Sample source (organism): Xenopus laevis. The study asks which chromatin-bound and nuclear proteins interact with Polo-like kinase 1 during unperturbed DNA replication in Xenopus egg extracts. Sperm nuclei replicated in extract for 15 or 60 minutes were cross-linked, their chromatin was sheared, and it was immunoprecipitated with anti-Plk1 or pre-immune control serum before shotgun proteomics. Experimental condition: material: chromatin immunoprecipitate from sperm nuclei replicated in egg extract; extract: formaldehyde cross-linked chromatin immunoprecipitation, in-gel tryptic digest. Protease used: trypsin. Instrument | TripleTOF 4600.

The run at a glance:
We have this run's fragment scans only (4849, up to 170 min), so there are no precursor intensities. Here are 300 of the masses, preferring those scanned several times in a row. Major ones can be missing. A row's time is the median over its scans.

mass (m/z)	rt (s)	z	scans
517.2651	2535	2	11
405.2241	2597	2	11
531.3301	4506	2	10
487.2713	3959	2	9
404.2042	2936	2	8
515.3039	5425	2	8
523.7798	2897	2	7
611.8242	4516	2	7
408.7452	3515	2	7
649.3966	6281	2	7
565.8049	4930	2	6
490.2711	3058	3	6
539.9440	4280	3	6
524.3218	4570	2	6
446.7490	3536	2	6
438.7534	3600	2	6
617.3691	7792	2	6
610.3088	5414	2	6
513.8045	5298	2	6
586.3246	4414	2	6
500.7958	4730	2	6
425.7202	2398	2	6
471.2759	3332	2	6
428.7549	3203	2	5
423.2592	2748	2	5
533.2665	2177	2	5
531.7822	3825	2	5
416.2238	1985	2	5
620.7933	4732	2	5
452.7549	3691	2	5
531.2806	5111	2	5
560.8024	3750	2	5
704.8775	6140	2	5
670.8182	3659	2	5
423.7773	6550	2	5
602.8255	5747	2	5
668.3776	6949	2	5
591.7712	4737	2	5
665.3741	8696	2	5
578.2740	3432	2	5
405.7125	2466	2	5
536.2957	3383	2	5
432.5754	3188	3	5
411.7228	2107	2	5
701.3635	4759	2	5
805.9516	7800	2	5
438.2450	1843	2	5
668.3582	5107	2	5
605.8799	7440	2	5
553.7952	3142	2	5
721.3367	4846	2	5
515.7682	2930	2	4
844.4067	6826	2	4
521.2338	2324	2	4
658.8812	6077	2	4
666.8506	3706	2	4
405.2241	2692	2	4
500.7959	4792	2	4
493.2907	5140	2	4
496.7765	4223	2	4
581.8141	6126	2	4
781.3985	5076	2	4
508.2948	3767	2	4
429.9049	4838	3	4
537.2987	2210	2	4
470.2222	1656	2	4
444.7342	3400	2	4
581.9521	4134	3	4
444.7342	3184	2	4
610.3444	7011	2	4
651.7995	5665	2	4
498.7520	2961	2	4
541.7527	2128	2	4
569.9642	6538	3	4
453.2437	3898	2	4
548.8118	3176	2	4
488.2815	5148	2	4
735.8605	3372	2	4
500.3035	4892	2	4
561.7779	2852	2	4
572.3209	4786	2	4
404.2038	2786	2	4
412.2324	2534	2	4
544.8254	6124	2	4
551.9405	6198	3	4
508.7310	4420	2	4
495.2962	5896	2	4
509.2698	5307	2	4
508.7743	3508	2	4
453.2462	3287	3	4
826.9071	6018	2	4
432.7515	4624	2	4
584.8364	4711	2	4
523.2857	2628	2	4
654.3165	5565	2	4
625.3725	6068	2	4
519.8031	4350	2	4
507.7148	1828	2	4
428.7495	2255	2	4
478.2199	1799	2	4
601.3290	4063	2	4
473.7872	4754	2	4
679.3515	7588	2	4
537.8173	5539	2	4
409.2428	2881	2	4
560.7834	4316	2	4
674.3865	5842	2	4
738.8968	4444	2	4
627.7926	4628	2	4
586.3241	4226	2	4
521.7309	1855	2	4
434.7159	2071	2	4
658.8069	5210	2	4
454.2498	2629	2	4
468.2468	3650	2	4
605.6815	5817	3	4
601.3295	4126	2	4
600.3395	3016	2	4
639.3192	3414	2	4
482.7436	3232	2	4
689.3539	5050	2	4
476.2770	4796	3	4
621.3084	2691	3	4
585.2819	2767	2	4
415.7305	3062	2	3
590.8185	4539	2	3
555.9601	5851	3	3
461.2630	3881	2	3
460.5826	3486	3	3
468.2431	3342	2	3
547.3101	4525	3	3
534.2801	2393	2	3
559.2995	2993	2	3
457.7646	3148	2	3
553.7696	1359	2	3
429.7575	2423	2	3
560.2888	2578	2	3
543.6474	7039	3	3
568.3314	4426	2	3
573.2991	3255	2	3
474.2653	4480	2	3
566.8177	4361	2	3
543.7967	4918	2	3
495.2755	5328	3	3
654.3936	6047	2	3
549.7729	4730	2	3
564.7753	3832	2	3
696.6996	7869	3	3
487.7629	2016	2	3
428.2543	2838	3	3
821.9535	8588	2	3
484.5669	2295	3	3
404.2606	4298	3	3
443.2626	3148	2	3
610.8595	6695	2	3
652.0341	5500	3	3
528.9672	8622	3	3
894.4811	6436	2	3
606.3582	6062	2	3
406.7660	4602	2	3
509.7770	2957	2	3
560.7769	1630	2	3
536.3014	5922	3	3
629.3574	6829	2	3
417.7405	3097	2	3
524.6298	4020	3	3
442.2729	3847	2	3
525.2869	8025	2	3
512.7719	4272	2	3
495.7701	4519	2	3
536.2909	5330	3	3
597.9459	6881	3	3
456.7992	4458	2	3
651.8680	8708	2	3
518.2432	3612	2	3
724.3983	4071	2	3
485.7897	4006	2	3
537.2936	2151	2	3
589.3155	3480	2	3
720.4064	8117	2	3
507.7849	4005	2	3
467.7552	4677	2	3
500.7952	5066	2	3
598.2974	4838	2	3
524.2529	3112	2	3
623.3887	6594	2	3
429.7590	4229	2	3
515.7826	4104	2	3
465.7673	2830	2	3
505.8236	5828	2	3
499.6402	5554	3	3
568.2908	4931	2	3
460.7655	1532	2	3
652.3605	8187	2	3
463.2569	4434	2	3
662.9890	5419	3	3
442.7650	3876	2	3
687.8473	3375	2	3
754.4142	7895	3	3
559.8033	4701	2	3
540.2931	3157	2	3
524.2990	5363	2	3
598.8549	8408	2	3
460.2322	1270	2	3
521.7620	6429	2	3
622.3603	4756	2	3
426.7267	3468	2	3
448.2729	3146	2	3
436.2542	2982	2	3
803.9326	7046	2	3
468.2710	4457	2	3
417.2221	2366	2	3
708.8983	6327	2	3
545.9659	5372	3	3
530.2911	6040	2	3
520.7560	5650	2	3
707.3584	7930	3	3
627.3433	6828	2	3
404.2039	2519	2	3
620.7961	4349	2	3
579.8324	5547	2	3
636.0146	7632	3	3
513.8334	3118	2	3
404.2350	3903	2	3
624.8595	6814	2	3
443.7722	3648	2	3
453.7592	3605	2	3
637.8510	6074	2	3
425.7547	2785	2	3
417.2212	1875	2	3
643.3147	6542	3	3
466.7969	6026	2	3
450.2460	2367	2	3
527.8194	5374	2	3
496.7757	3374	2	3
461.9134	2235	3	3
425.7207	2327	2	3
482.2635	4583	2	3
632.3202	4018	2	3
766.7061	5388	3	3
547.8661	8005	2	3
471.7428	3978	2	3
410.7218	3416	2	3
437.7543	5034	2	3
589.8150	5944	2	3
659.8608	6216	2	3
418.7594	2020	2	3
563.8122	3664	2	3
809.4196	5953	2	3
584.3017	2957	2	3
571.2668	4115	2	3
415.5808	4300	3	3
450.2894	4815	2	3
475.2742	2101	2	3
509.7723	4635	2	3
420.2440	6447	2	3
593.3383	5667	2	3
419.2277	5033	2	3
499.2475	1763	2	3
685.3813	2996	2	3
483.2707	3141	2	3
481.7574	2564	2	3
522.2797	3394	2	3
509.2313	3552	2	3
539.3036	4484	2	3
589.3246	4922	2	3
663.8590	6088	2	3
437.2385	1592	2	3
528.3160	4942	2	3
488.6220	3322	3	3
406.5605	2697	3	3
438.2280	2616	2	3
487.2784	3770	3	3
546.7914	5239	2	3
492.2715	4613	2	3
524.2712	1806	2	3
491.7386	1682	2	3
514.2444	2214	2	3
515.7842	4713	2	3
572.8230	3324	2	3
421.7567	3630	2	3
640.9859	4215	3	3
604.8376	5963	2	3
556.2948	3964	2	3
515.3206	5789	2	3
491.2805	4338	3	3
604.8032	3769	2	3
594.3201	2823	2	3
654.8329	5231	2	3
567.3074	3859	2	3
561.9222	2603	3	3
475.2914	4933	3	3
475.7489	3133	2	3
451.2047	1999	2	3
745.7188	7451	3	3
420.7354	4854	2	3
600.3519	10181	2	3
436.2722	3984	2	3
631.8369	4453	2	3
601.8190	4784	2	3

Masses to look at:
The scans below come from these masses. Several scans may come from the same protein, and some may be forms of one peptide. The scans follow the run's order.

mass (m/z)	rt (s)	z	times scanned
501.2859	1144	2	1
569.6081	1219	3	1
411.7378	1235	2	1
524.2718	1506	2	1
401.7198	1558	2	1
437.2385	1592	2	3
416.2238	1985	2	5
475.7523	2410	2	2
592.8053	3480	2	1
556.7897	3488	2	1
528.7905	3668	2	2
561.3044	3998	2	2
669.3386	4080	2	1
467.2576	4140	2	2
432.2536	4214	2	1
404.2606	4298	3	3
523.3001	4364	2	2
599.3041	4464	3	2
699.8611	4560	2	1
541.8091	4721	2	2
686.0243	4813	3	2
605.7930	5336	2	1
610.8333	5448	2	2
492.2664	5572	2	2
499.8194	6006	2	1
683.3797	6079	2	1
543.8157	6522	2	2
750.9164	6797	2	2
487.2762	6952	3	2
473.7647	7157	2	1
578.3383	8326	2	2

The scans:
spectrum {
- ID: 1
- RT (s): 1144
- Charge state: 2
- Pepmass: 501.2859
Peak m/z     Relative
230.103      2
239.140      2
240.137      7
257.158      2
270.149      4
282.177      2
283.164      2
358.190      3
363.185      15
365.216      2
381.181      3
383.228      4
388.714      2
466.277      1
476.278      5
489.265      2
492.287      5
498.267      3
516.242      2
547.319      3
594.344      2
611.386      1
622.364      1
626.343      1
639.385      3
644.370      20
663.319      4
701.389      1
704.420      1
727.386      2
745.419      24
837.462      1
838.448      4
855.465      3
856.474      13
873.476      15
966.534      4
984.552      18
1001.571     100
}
Leading candidate: KQTPAITDK
Confidence: 99%
Protein: Up-regulated during skeletal muscle growth protein 5 (XELAEV_18003917mg, A0AAF6DMB0)
Assignments:
240.14: b2-NH3
257.16: b2
270.15: int(TPA)
363.19: y3
476.28: y4
492.29: p-H2O^2
547.32: y5
622.36: b6-NH3
626.34: y6-H2O
639.39: b6
644.37: y6
727.39: y7-H2O
745.42: y7
837.46: b8-H2O
838.45: b8-NH3
855.47: b8
873.48: y8
1001.57: p

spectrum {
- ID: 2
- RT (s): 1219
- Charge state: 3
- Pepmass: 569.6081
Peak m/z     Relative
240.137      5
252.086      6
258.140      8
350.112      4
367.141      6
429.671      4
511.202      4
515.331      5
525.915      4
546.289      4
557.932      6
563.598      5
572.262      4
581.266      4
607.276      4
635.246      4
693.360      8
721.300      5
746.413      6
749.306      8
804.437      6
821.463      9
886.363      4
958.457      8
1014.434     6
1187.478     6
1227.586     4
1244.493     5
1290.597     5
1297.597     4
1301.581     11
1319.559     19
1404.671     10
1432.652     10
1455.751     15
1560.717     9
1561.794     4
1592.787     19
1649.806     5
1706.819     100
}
Leading candidate: GGHDSGTHHQFTGIQK
Confidence: 99%
Protein: Up-regulated during skeletal muscle growth protein 5 (XELAEV_18003917mg, A0AAF6DMB0)
Assignments:
367.14: b4
511.20: b6
749.31: b8
804.44: y7-NH3
821.46: y7
886.36: b9
1014.43: b10
1301.58: b13-H2O
1319.56: b13
1432.65: b14
1560.72: b15
1592.79: y14
1649.81: y15
1706.82: p

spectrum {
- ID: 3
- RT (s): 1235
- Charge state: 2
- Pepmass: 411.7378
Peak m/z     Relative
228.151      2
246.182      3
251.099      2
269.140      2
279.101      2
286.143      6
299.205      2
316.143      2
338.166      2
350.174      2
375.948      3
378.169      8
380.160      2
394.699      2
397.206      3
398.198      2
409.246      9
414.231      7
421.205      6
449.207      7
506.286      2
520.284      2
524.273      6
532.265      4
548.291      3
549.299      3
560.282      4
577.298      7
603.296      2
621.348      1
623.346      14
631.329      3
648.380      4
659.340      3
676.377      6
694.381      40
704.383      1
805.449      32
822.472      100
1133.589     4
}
Leading candidate: KAVDYVK
Confidence: 99%
Protein: Mitochondrial pyruvate carrier (mpc1.S, Q5M994)
Assignments:
246.18: y2
286.14: int(AVD)
299.21: b3
378.17: int(VDY)
397.21: b4-NH3
409.25: y3
414.23: b4
449.21: int(AVDY)
524.27: y4
560.28: b5-NH3
577.30: b5
623.35: y5
659.34: b6-NH3
676.38: b6
694.38: y6
822.47: p

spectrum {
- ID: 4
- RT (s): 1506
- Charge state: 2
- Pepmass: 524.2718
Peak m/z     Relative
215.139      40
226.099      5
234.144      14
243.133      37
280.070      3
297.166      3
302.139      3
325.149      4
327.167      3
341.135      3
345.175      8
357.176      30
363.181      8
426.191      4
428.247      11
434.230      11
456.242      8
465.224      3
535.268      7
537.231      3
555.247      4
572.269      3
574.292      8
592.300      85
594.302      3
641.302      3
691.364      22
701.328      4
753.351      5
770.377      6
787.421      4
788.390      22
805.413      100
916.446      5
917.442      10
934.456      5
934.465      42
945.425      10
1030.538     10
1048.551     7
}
Leading candidate: IENVGTAESK
Confidence: 99%
Protein: LOC494706 protein (XB5727280.S, Q4V7J3)
Assignments:
215.14: a2
234.14: y2
243.13: b2
345.18: y3-H2O
357.18: b3
363.18: y3
428.25: a4
434.23: y4
456.24: b4
535.27: y5
574.29: y6-H2O
592.30: y6
691.36: y7
788.39: y8-NH3
805.41: y8
916.45: y9-H2O
934.46: y9

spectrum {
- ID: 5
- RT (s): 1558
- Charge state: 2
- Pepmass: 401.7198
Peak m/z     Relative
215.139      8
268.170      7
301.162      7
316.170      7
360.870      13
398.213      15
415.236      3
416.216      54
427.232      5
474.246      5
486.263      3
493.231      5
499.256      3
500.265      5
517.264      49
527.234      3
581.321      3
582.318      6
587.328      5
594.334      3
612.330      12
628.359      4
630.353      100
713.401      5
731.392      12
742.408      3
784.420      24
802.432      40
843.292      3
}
Leading candidate: ATLTPDGK
Confidence: 99%
Protein: Complex I assembly factor ACAD9, mitochondrial (acad9.S, Q6DDF2)
Assignments:
215.14: int(TL)
268.17: b3-H2O
416.22: y4
499.26: y5-H2O
517.26: y5
612.33: y6-H2O
630.35: y6
731.39: y7
802.43: p

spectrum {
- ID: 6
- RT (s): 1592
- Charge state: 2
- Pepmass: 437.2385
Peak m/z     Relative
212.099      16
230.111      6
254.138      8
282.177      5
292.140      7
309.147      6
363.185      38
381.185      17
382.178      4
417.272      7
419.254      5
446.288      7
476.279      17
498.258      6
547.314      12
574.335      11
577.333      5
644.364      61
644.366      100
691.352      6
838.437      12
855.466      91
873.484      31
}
Against scan 1, the neutral mass is about 128.09 Da lighter. Recurring here: scan 1's y3, y4, y5 and y6.
Leading candidate: QTPAITDK
Confidence: 99%
Protein: Up-regulated during skeletal muscle growth protein 5 (XELAEV_18003917mg, A0AAF6DMB0)
Assignments:
230.11: b2
363.19: y3
476.28: y4
498.26: int(PAITD)
547.31: y5
644.36: y6

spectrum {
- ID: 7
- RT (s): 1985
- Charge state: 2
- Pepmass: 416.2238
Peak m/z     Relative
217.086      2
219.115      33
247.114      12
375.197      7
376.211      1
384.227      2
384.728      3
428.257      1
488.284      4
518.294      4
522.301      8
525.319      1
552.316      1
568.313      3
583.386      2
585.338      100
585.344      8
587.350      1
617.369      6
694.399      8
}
Leading candidate: M[+15.9949]VPIAER
Confidence: 95%
Protein: ATP synthase F(0) complex subunit f, mitochondrial (XELAEV_18047438mg, A0A974H1W9)
Assignments:
219.12: a2
247.11: b2
375.20: y3
384.23: p-CH4SO^2
488.28: y4
568.31: y5-NH3
585.34: y5

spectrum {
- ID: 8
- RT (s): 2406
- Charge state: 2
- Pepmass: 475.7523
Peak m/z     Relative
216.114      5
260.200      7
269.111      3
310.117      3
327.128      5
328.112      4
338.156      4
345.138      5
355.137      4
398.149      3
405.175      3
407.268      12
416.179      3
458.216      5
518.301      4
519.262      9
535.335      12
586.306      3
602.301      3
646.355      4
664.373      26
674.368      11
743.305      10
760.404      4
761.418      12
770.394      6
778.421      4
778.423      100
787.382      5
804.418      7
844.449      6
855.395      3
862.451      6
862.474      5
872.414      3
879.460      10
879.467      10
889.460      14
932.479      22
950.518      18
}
Leading candidate: ATNEQFLK
Confidence: 99%
Protein: Small ribosomal subunit protein mS29 (dap3.L, A0A8J1LJV2)
Assignments:
260.20: y2
407.27: y3
416.18: b4
518.30: y4-NH3
535.34: y4
646.36: y5-H2O
664.37: y5
760.40: y6-H2O
778.42: y6
787.38: b7-NH3
862.45: y7-NH3
879.46: y7

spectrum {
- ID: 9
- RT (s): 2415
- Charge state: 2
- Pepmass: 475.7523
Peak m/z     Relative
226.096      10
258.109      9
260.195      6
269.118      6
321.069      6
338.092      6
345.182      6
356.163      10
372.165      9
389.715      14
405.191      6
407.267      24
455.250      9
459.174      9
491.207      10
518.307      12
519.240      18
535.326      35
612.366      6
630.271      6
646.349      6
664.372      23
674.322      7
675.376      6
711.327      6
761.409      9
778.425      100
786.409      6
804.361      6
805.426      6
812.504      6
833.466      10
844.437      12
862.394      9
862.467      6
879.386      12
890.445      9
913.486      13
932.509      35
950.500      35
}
The same precursor as scan 8 and at about the same time. The peaks in common include that scan's y2, y3, y4, y5 and y6.
Leading candidate: ATNEQFLK
Confidence: 99%
Protein: Small ribosomal subunit protein mS29 (dap3.L, A0A8J1LJV2)
Assignments:
258.11: int(EQ)
260.20: y2
389.72: y6^2
407.27: y3
518.31: y4-NH3
535.33: y4
646.35: y5-H2O
664.37: y5
778.43: y6
950.50: p

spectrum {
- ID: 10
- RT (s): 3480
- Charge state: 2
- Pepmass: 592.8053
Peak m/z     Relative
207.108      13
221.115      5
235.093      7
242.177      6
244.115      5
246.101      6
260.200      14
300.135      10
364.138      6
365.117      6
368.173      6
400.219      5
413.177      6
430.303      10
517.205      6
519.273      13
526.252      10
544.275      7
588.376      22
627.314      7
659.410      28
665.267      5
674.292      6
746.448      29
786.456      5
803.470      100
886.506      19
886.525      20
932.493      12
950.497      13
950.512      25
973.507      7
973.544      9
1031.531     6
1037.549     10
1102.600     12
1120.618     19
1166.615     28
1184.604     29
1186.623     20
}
Leading candidate: FSM[+15.9949]GSASAGIIK
Confidence: 99%
Protein: Complex I assembly factor ACAD9, mitochondrial (acad9.S, Q6DDF2)
Assignments:
260.20: y2
364.14: b3-H2O
430.30: y4
519.27: y11^2
588.38: y6
659.41: y7
746.45: y8
786.46: y9-NH3
803.47: y9
886.51: y10-CH4SO
932.49: y10-H2O
950.50: y10
973.54: y11-CH4SO
1037.55: y11
1184.60: p

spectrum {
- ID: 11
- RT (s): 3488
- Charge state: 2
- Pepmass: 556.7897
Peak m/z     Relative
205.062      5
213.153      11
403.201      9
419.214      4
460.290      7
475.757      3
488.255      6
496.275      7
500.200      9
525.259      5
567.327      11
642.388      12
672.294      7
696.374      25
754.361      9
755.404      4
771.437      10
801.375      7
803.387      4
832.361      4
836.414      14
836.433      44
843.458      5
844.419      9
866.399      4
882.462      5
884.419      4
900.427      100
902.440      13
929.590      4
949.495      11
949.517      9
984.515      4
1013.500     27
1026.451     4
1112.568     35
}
Leading candidate: VLGM[+15.9949]EATTFK
Confidence: 90%
Protein: Glyoxalase domain-containing protein 5 (glod5, Q4KLB0)
Assignments:
496.28: y4
801.38: b8-H2O
836.41: y8-CH4SO
900.43: y8
949.50: y9-CH4SO
1013.50: y9
1112.57: p

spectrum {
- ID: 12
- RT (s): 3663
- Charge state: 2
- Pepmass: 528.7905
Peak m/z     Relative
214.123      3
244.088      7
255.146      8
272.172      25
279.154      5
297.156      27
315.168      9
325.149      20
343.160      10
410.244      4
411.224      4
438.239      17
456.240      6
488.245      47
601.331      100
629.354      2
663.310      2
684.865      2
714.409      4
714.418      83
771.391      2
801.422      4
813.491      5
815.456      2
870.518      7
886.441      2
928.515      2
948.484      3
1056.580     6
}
Leading candidate: EGGVILSEPR
Confidence: 99%
Protein: Large ribosomal subunit protein uL18m (mrpl18.L, Q7T0R5)
Assignments:
244.09: b3
255.15: y2-NH3
272.17: y2
315.17: a4
325.15: b4-H2O
343.16: b4
438.24: b5-H2O
456.24: b5
488.25: y4
601.33: y5
714.42: y6
813.49: y7
870.52: y8

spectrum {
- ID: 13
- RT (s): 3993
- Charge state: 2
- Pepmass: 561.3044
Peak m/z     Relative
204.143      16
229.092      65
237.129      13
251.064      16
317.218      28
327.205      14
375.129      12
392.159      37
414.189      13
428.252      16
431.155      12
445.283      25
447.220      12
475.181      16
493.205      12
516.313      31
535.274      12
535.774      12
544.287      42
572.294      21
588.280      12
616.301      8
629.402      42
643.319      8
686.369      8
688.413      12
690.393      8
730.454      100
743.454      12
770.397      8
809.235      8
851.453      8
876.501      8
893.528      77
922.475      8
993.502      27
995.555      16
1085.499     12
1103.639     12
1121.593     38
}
Leading candidate: NNYTLAQLGK
Confidence: 99%
Protein: Complex I assembly factor ACAD9, mitochondrial (acad9.S, Q6DDF2)
Assignments:
229.09: b2
317.22: y3
375.13: b3-NH3
392.16: b3
428.25: y4-NH3
445.28: y4
493.21: b4
516.31: y5
588.28: b5-H2O
629.40: y6
730.45: y7
1121.59: p

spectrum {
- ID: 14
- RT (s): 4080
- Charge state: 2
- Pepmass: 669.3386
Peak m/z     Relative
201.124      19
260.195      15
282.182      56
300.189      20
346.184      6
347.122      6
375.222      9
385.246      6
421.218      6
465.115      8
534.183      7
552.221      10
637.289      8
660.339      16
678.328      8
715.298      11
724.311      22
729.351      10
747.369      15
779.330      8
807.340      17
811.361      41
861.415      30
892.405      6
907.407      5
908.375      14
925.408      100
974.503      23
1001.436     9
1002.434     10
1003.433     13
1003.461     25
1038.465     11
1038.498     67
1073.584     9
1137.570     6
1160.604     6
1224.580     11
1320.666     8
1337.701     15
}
Leading candidate: LSVINSSM[+15.9949]DDIK
Confidence: 99%
Protein: Succinate dehydrogenase [ubiquinone] flavoprotein subunit A, mitochondrial (sdha-a, Q6PA58)
Assignments:
201.12: b2
260.20: y2
282.18: b3-H2O
300.19: b3
375.22: y3
637.29: y5
660.34: p-H2O^2
724.31: y6
811.36: y7
908.38: y8-NH3
925.41: y8
1038.47: y9
1224.58: y11

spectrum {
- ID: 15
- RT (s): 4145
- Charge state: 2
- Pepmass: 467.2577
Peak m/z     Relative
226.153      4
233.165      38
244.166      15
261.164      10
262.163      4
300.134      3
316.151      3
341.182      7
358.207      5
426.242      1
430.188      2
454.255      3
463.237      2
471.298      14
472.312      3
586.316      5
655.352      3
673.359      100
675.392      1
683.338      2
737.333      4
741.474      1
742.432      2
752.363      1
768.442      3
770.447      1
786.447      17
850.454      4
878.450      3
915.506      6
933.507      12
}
Leading candidate: FLSDLNPK
Confidence: 99%
Protein: Small ribosomal subunit protein mS29 (dap3.L, A0A8J1LJV2)
Assignments:
233.17: a2
244.17: y2
261.16: b2
341.18: y3-NH3
358.21: y3
471.30: y4
586.32: y5
655.35: y6-H2O
673.36: y6
768.44: y7-H2O
786.45: y7

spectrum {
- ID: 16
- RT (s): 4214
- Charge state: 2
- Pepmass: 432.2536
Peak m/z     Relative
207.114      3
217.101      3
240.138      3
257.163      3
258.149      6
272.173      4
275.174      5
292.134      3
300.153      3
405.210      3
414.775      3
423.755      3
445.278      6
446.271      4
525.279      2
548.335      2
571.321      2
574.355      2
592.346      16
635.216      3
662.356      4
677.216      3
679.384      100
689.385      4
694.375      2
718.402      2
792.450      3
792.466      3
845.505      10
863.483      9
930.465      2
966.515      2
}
Leading candidate: ALSFGIQK
Confidence: 99%
Protein: Glyoxalase domain-containing protein 5 (glod5, Q4KLB0)
Assignments:
257.16: y2-H2O
258.15: y2-NH3
275.17: y2
445.28: y4
571.32: b6-H2O
592.35: y5
662.36: y6-NH3
679.38: y6
792.47: y7

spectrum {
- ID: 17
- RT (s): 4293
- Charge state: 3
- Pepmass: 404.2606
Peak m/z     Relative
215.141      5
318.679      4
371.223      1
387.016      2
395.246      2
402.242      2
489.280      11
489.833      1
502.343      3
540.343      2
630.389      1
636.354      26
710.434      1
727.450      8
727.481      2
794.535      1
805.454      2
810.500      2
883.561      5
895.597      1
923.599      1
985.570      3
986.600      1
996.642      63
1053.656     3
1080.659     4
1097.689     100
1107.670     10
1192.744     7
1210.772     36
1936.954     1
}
Leading candidate: ITIRPQTILR
Confidence: 99%
Protein: Large ribosomal subunit protein bL21m (mrpl21.L, Q3KPT2)
Assignments:
215.14: b2
502.34: y4
540.34: y9-H2O^2
630.39: y5
710.43: y6-NH3
727.45: y6
810.50: b7
883.56: y7
996.64: y8
1080.66: y9-NH3
1097.69: y9
1210.77: p

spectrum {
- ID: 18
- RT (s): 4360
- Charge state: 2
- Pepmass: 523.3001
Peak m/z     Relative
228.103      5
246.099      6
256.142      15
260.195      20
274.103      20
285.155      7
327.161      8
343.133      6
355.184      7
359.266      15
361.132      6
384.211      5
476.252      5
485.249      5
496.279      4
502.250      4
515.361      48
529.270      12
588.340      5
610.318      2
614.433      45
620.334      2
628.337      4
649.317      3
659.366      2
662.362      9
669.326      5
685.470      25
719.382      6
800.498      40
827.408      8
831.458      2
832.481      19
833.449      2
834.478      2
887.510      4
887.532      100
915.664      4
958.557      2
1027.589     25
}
Leading candidate: SASDAVGVVLK
Confidence: 99%
Protein: Small ribosomal subunit protein mS29 (dap3.L, A0A8J1LJV2)
Assignments:
260.20: y2
274.10: int(ASD)
359.27: y3
361.13: b4
515.36: y5
614.43: y6
669.33: b8-H2O
685.47: y7
800.50: y8
887.51: y9
958.56: y10

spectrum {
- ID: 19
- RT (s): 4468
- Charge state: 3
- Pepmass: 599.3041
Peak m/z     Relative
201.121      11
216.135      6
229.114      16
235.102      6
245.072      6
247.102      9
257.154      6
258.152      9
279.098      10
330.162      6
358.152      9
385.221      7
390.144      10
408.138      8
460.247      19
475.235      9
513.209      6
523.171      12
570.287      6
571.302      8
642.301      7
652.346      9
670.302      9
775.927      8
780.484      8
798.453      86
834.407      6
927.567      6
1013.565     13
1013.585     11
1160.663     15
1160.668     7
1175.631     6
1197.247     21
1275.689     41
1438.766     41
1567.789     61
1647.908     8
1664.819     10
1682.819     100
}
Leading candidate: IDEYDFSKPLQGQQK
Confidence: 99%
Protein: Succinate dehydrogenase [ubiquinone] flavoprotein subunit A, mitochondrial (sdha-a, Q6PA58)
Assignments:
201.12: a2
216.14: int(SK)
229.11: b2
279.10: int(YD)
330.16: a3
385.22: y3-H2O
460.25: y4
523.17: int(DEYD)
652.35: int(PLQGQQ)
798.45: y7
1013.57: y9
1160.66: y10
1275.69: y11
1438.77: y12
1567.79: y13
1664.82: y14-H2O
1682.82: y14

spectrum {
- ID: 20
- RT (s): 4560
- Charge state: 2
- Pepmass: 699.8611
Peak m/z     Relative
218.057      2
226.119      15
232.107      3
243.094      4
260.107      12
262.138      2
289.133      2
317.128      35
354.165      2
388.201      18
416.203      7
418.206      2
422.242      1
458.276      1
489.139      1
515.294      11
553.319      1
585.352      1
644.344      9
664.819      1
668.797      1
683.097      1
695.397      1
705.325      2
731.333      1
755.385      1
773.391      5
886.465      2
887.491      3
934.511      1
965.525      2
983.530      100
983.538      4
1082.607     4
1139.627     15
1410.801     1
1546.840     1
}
Leading candidate: VC[+57.0215]GVPIEEGPVSR
Confidence: 99%
Protein: Glyoxalase domain-containing protein 5 (glod5, Q4KLB0)
Assignments:
260.11: b2
289.13: a3
317.13: b3
416.20: b4
458.28: y4
515.29: y5
644.34: y6
755.39: b7
773.39: y7
886.47: y8
965.53: y9-H2O
983.53: y9
1082.61: y10
1139.63: y11

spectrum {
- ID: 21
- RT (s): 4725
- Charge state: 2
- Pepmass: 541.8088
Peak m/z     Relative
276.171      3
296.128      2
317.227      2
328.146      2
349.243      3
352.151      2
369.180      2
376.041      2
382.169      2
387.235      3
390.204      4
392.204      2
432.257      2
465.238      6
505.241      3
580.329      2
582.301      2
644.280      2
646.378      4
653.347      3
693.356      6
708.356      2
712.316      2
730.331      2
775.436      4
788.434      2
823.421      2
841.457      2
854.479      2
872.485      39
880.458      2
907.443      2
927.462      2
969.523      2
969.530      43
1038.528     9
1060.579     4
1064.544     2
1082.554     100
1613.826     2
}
Leading candidate: IPPETLDGLK
Confidence: 90%
Protein: Complex I assembly factor ACAD9, mitochondrial (acad9.S, Q6DDF2)
Assignments:
646.38: y6
823.42: b8
872.49: y8
969.52: y9

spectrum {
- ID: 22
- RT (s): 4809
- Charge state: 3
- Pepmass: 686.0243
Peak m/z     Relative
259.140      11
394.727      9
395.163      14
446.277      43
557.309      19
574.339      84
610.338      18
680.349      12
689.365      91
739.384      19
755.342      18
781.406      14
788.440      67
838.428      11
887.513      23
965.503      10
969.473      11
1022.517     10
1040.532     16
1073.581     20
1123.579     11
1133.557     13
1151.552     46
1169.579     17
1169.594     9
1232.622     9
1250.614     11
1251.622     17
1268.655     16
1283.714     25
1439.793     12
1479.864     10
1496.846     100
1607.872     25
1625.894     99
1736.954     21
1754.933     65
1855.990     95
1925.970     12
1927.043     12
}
Leading candidate: EATEEGRPLGEVVDQGLTR
Confidence: 90%
Protein: Small ribosomal subunit protein mS29 (dap3.L, A0A8J1LJV2)
Assignments:
259.14: y2-NH3
394.73: y7^2
446.28: y4
557.31: y5-NH3
574.34: y5
680.35: p-NH3^3
689.37: y6
755.34: b7-H2O
788.44: y7
887.51: y8
1022.52: b10-H2O
1040.53: b10
1073.58: y10
1151.55: b11-H2O
1169.58: b11
1250.61: b12-H2O
1251.62: b12-NH3
1283.71: y12
1439.79: y13
1496.85: y14
1607.87: y15-H2O
1625.89: y15
1754.93: y16
1855.99: y17
1927.04: y18

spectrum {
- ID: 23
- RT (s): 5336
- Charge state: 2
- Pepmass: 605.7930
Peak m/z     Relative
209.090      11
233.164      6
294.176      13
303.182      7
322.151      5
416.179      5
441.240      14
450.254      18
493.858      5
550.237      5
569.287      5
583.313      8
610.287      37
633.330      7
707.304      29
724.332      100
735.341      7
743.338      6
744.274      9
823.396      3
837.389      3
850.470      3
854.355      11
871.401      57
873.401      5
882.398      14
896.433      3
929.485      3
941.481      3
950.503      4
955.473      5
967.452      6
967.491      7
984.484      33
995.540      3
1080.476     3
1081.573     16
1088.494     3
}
Leading candidate: EPLFNC[+57.0215]FQR
Confidence: 99%
Protein: Glutathione S-transferase 3, mitochondrial (XB5796436.L, A2VDB8)
Assignments:
303.18: y2
450.25: y3
610.29: y4
707.30: y5-NH3
724.33: y5
871.40: y6
967.45: y7-NH3
984.48: y7

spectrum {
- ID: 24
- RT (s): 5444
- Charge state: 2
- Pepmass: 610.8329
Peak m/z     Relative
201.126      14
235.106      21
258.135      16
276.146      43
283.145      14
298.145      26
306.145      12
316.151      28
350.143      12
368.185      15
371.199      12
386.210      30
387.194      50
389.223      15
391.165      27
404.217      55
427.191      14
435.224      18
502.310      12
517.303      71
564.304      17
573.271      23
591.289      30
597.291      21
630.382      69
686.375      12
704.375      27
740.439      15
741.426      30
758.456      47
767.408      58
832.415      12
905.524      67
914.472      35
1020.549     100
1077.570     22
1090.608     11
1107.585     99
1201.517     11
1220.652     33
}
Leading candidate: LSDFQLIQEK
Confidence: 99%
Protein: Complex I assembly factor ACAD9, mitochondrial (acad9.S, Q6DDF2)
Assignments:
201.13: b2
298.15: b3-H2O
316.15: b3
350.14: int(SDF)
371.20: int(IQE)
386.21: y3-H2O
387.19: y3-NH3
389.22: int(FQL)
391.17: int(DFQ)
404.22: y3
502.31: int(FQLI)
517.30: y4
573.27: b5-H2O
591.29: b5
630.38: y5
704.38: b6
740.44: y6-H2O
741.43: y6-NH3
758.46: y6
905.52: y7
1020.55: y8
1107.59: y9

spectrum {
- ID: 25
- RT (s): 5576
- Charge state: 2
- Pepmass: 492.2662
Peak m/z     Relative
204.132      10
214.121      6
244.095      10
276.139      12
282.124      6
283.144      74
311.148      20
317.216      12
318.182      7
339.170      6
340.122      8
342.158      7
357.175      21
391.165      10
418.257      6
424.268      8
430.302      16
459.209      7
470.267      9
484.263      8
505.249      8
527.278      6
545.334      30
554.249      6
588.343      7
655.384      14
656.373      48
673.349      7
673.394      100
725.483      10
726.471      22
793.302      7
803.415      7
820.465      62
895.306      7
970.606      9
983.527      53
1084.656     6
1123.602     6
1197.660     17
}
Leading candidate: YFQDLLGK
Confidence: 99%
Protein: Hypoxia up-regulated protein 1 (hyou1.L, A0A1L8FLI2)
Assignments:
204.13: y2
244.10: int(QD)
283.14: a2
317.22: y3
357.18: int(QDL)
391.17: int(FQD)
430.30: y4
545.33: y5
655.38: y6-H2O
656.37: y6-NH3
673.39: y6
803.42: y7-NH3
820.47: y7
983.53: p

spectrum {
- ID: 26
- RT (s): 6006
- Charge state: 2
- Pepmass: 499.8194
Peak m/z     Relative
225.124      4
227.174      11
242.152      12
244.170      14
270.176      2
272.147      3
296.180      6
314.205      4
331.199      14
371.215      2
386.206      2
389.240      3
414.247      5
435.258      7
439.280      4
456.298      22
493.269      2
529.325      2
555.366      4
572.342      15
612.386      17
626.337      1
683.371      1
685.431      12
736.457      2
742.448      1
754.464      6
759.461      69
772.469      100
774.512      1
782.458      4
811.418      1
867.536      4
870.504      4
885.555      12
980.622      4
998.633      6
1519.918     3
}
Leading candidate: ILSLAGLSPK
Confidence: 99%
Protein: LOC494706 protein (XB5727280.S, Q4V7J3)
Assignments:
227.17: b2
242.15: y5-H2O^2
244.17: y2
314.21: b3
331.20: y3
572.34: y6
685.43: y7
754.46: y8-H2O
772.47: y8
867.54: y9-H2O
885.56: y9
998.63: p
Likely co-fragmented peptide: IQFGVPLAR/2 at m/z 500.80, with y4 456.30, y5 555.37, y6 612.39, y7 759.46

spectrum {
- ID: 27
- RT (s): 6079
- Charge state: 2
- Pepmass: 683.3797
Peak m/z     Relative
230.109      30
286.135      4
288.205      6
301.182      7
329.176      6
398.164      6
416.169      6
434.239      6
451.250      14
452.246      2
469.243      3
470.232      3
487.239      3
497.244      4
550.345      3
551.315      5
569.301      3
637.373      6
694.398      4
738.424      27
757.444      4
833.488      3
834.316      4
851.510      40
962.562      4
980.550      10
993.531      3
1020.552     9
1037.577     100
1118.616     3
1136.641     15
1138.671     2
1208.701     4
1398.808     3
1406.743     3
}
Leading candidate: TGAVGEITSVYLR
Confidence: 99%
Protein: Glyoxalase domain-containing protein 5 (glod5, Q4KLB0)
Assignments:
288.21: y2
434.24: y3-NH3
497.24: b6-H2O
550.35: y4
637.37: y5
738.42: y6
833.49: y7-H2O
851.51: y7
980.55: y8
1020.55: y9-NH3
1037.58: y9
1118.62: y10-H2O
1136.64: y10

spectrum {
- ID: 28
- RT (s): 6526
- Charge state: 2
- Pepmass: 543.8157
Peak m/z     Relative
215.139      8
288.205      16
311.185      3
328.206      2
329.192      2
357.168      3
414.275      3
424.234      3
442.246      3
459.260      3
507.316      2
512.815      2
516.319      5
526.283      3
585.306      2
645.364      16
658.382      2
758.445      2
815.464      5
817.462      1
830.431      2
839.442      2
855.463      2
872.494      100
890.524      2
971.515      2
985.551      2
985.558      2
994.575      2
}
Leading candidate: TLGGLEIDLR
Confidence: 99%
Protein: Hypoxia up-regulated protein 1 (hyou1.L, A0A1L8FLI2)
Assignments:
215.14: b2
288.21: y2
516.32: y4
645.36: y5
758.45: y6
815.46: y7
855.46: y8-NH3
872.49: y8
985.56: y9

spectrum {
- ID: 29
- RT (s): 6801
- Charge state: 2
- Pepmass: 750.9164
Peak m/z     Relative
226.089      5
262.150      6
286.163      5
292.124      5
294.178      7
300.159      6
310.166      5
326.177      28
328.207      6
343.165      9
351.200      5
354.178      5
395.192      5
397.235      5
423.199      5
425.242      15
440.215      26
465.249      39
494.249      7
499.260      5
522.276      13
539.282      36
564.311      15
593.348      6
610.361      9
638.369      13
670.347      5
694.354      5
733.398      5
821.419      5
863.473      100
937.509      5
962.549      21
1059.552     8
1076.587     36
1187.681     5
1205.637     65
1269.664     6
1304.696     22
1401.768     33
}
Leading candidate: VPVENVIGEVGGGFK
Confidence: 99%
Protein: Complex I assembly factor ACAD9, mitochondrial (acad9.S, Q6DDF2)
Assignments:
294.18: y2
300.16: int(IGE)
343.17: int(VEN)
351.20: y3
425.24: b4
440.22: int(PVEN)
465.25: y5
539.28: b5
564.31: y6
863.47: y9
937.51: b9
962.55: y10
1059.55: y11-NH3
1076.59: y11
1205.64: y12
1304.70: y13
1401.77: y14

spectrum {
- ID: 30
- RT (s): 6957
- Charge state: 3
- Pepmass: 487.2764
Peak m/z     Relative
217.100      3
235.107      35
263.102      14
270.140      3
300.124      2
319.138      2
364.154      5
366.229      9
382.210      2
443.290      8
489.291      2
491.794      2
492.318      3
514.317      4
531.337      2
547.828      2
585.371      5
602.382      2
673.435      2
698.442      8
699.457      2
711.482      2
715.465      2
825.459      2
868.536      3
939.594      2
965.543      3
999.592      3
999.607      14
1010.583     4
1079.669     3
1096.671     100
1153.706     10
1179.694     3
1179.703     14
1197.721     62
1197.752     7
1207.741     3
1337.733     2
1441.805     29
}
Leading candidate: DFTPNGIIASLRR
Confidence: 99%
Protein: ATP synthase F(0) complex subunit f, mitochondrial (XELAEV_18047438mg, A0A974H1W9)
Assignments:
235.11: a2
263.10: b2
364.15: b3
366.23: y10^3
382.21: int(PNGI)
443.29: y8^2
491.79: y9-NH3^2
514.32: y4-NH3
531.34: y4
602.38: y5
698.44: y6-NH3
715.47: y6
868.54: y8-NH3
999.61: y9
1096.67: y10
1179.70: y11-H2O
1197.72: y11

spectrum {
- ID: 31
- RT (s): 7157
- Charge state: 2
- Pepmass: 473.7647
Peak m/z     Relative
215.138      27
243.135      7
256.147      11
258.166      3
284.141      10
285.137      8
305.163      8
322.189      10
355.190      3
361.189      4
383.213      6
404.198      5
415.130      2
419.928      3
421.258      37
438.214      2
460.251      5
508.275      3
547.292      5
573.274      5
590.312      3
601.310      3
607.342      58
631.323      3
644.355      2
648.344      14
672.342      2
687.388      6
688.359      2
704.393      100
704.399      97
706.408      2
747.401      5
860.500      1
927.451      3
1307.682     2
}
Leading candidate: EIPWVFR
Confidence: 95%
Protein: Large ribosomal subunit protein uL18m (mrpl18.L, Q7T0R5)
Assignments:
215.14: a2
243.14: b2
256.15: int(PW-CO)
284.14: int(PW)
305.16: y2-NH3
322.19: y2
383.21: int(PWV)
421.26: y3
590.31: y4-NH3
607.34: y4
704.39: y5

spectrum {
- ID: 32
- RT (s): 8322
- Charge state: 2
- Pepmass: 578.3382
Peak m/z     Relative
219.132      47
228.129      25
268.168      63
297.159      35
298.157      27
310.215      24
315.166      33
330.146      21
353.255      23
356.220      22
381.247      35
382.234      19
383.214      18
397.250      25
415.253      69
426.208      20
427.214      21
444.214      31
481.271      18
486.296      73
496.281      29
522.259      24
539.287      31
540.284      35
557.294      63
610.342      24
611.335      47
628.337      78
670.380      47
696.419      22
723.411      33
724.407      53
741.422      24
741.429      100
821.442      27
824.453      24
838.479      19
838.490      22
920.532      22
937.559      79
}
Leading candidate: INSIEIAPVLS
Confidence: 99%
Protein: Large ribosomal subunit protein bL21m (mrpl21.L, Q3KPT2)
Assignments:
219.13: y2
268.17: int(APV)
297.16: b3-H2O
310.22: int(PVL)
315.17: b3
356.22: int(IEI)
397.25: y4-H2O
415.25: y4
444.21: int(NSIE)
486.30: y5
539.29: b5-H2O
557.29: b5
670.38: b6
723.41: b7-H2O
741.42: b7
821.44: b8-NH3
838.48: b8

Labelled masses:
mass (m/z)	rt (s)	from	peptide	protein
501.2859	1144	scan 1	KQTPAITDK	Up-regulated during skeletal muscle growth protein 5 (A0AAF6DMB0)
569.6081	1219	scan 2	GGHDSGTHHQFTGIQK	Up-regulated during skeletal muscle growth protein 5 (A0AAF6DMB0)
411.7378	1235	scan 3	KAVDYVK	mpc1.S
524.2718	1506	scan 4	IENVGTAESK	LOC494706 protein (Q4V7J3)
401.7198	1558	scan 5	ATLTPDGK	acad9.S
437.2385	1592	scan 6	QTPAITDK	Up-regulated during skeletal muscle growth protein 5 (A0AAF6DMB0)
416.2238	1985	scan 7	M[+15.9949]VPIAER	ATP synthase F(0) complex subunit f, mitochondrial (A0A974H1W9)
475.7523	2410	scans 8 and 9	ATNEQFLK	dap3.L
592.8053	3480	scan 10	FSM[+15.9949]GSASAGIIK	acad9.S
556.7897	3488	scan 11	VLGM[+15.9949]EATTFK	glod5
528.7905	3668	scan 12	EGGVILSEPR	mrpl18.L
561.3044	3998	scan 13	NNYTLAQLGK	acad9.S
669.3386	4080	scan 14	LSVINSSM[+15.9949]DDIK	sdha-a
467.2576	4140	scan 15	FLSDLNPK	dap3.L
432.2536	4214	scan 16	ALSFGIQK	glod5
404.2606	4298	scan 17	ITIRPQTILR	mrpl21.L
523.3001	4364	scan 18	SASDAVGVVLK	dap3.L
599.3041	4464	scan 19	IDEYDFSKPLQGQQK	sdha-a
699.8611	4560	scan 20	VC[+57.0215]GVPIEEGPVSR	glod5
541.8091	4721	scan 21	IPPETLDGLK	acad9.S
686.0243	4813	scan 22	EATEEGRPLGEVVDQGLTR	dap3.L
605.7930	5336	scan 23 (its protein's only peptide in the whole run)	EPLFNC[+57.0215]FQR	Glutathione S-transferase 3, mitochondrial (A2VDB8) (rests on one peptide)
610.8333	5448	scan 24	LSDFQLIQEK	acad9.S
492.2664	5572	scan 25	YFQDLLGK	hyou1.L
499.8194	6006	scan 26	ILSLAGLSPK	LOC494706 protein (Q4V7J3)
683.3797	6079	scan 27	TGAVGEITSVYLR	glod5
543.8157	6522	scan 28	TLGGLEIDLR	hyou1.L
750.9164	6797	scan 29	VPVENVIGEVGGGFK	acad9.S
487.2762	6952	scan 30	DFTPNGIIASLRR	ATP synthase F(0) complex subunit f, mitochondrial (A0A974H1W9)
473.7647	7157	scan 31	EIPWVFR	mrpl18.L
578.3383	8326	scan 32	INSIEIAPVLS	mrpl21.L

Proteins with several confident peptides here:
- Scans 1, 2 and 6: 3 peptides of Up-regulated during skeletal muscle growth protein 5 (XELAEV_18003917mg, A0AAF6DMB0). These scans cover residues 2-17 and 51-59 of its 59 residues.
- Scans 4 and 26: 2 peptides of LOC494706 protein (XB5727280.S, Q4V7J3). These scans cover residues 50-69 of its 245 residues.
- Scans 5, 10, 13, 21, 24 and 29: 6 peptides of Complex I assembly factor ACAD9, mitochondrial (acad9.S, Q6DDF2). These scans cover residues 94-103, 197-204, 281-295, 306-317, 337-346 and 580-589 of its 622 residues.
- Scans 7 and 30: 2 peptides of ATP synthase F(0) complex subunit f, mitochondrial (XELAEV_18047438mg, A0A974H1W9). These scans cover residues 5-11 and 29-41 of its 89 residues.
- Scans 8, 9, 15, 18 and 22: 4 peptides of Small ribosomal subunit protein mS29 (dap3.L, A0A8J1LJV2). These scans cover residues 191-198, 212-230, 233-243 and 380-387 of its 396 residues.
- Scans 11, 16, 20 and 27: 4 peptides of Glyoxalase domain-containing protein 5 (glod5, Q4KLB0). These scans cover residues 54-63, 68-75 and 116-141 of its 160 residues.
- Scans 12 and 31: 2 peptides of Large ribosomal subunit protein uL18m (mrpl18.L, Q7T0R5). These scans cover residues 143-149 and 162-171 of its 175 residues.
- Scans 14 and 19: 2 peptides of Succinate dehydrogenase [ubiquinone] flavoprotein subunit A, mitochondrial (sdha-a, Q6PA58). These scans cover residues 542-553 and 604-618 of its 665 residues.
- Scans 17 and 32: 2 peptides of Large ribosomal subunit protein bL21m (mrpl21.L, Q3KPT2). These scans cover residues 181-201 of its 201 residues.
- Scans 25 and 28: 2 peptides of Hypoxia up-regulated protein 1 (hyou1.L, A0A1L8FLI2). These scans cover residues 99-106 and 269-278 of its 985 residues.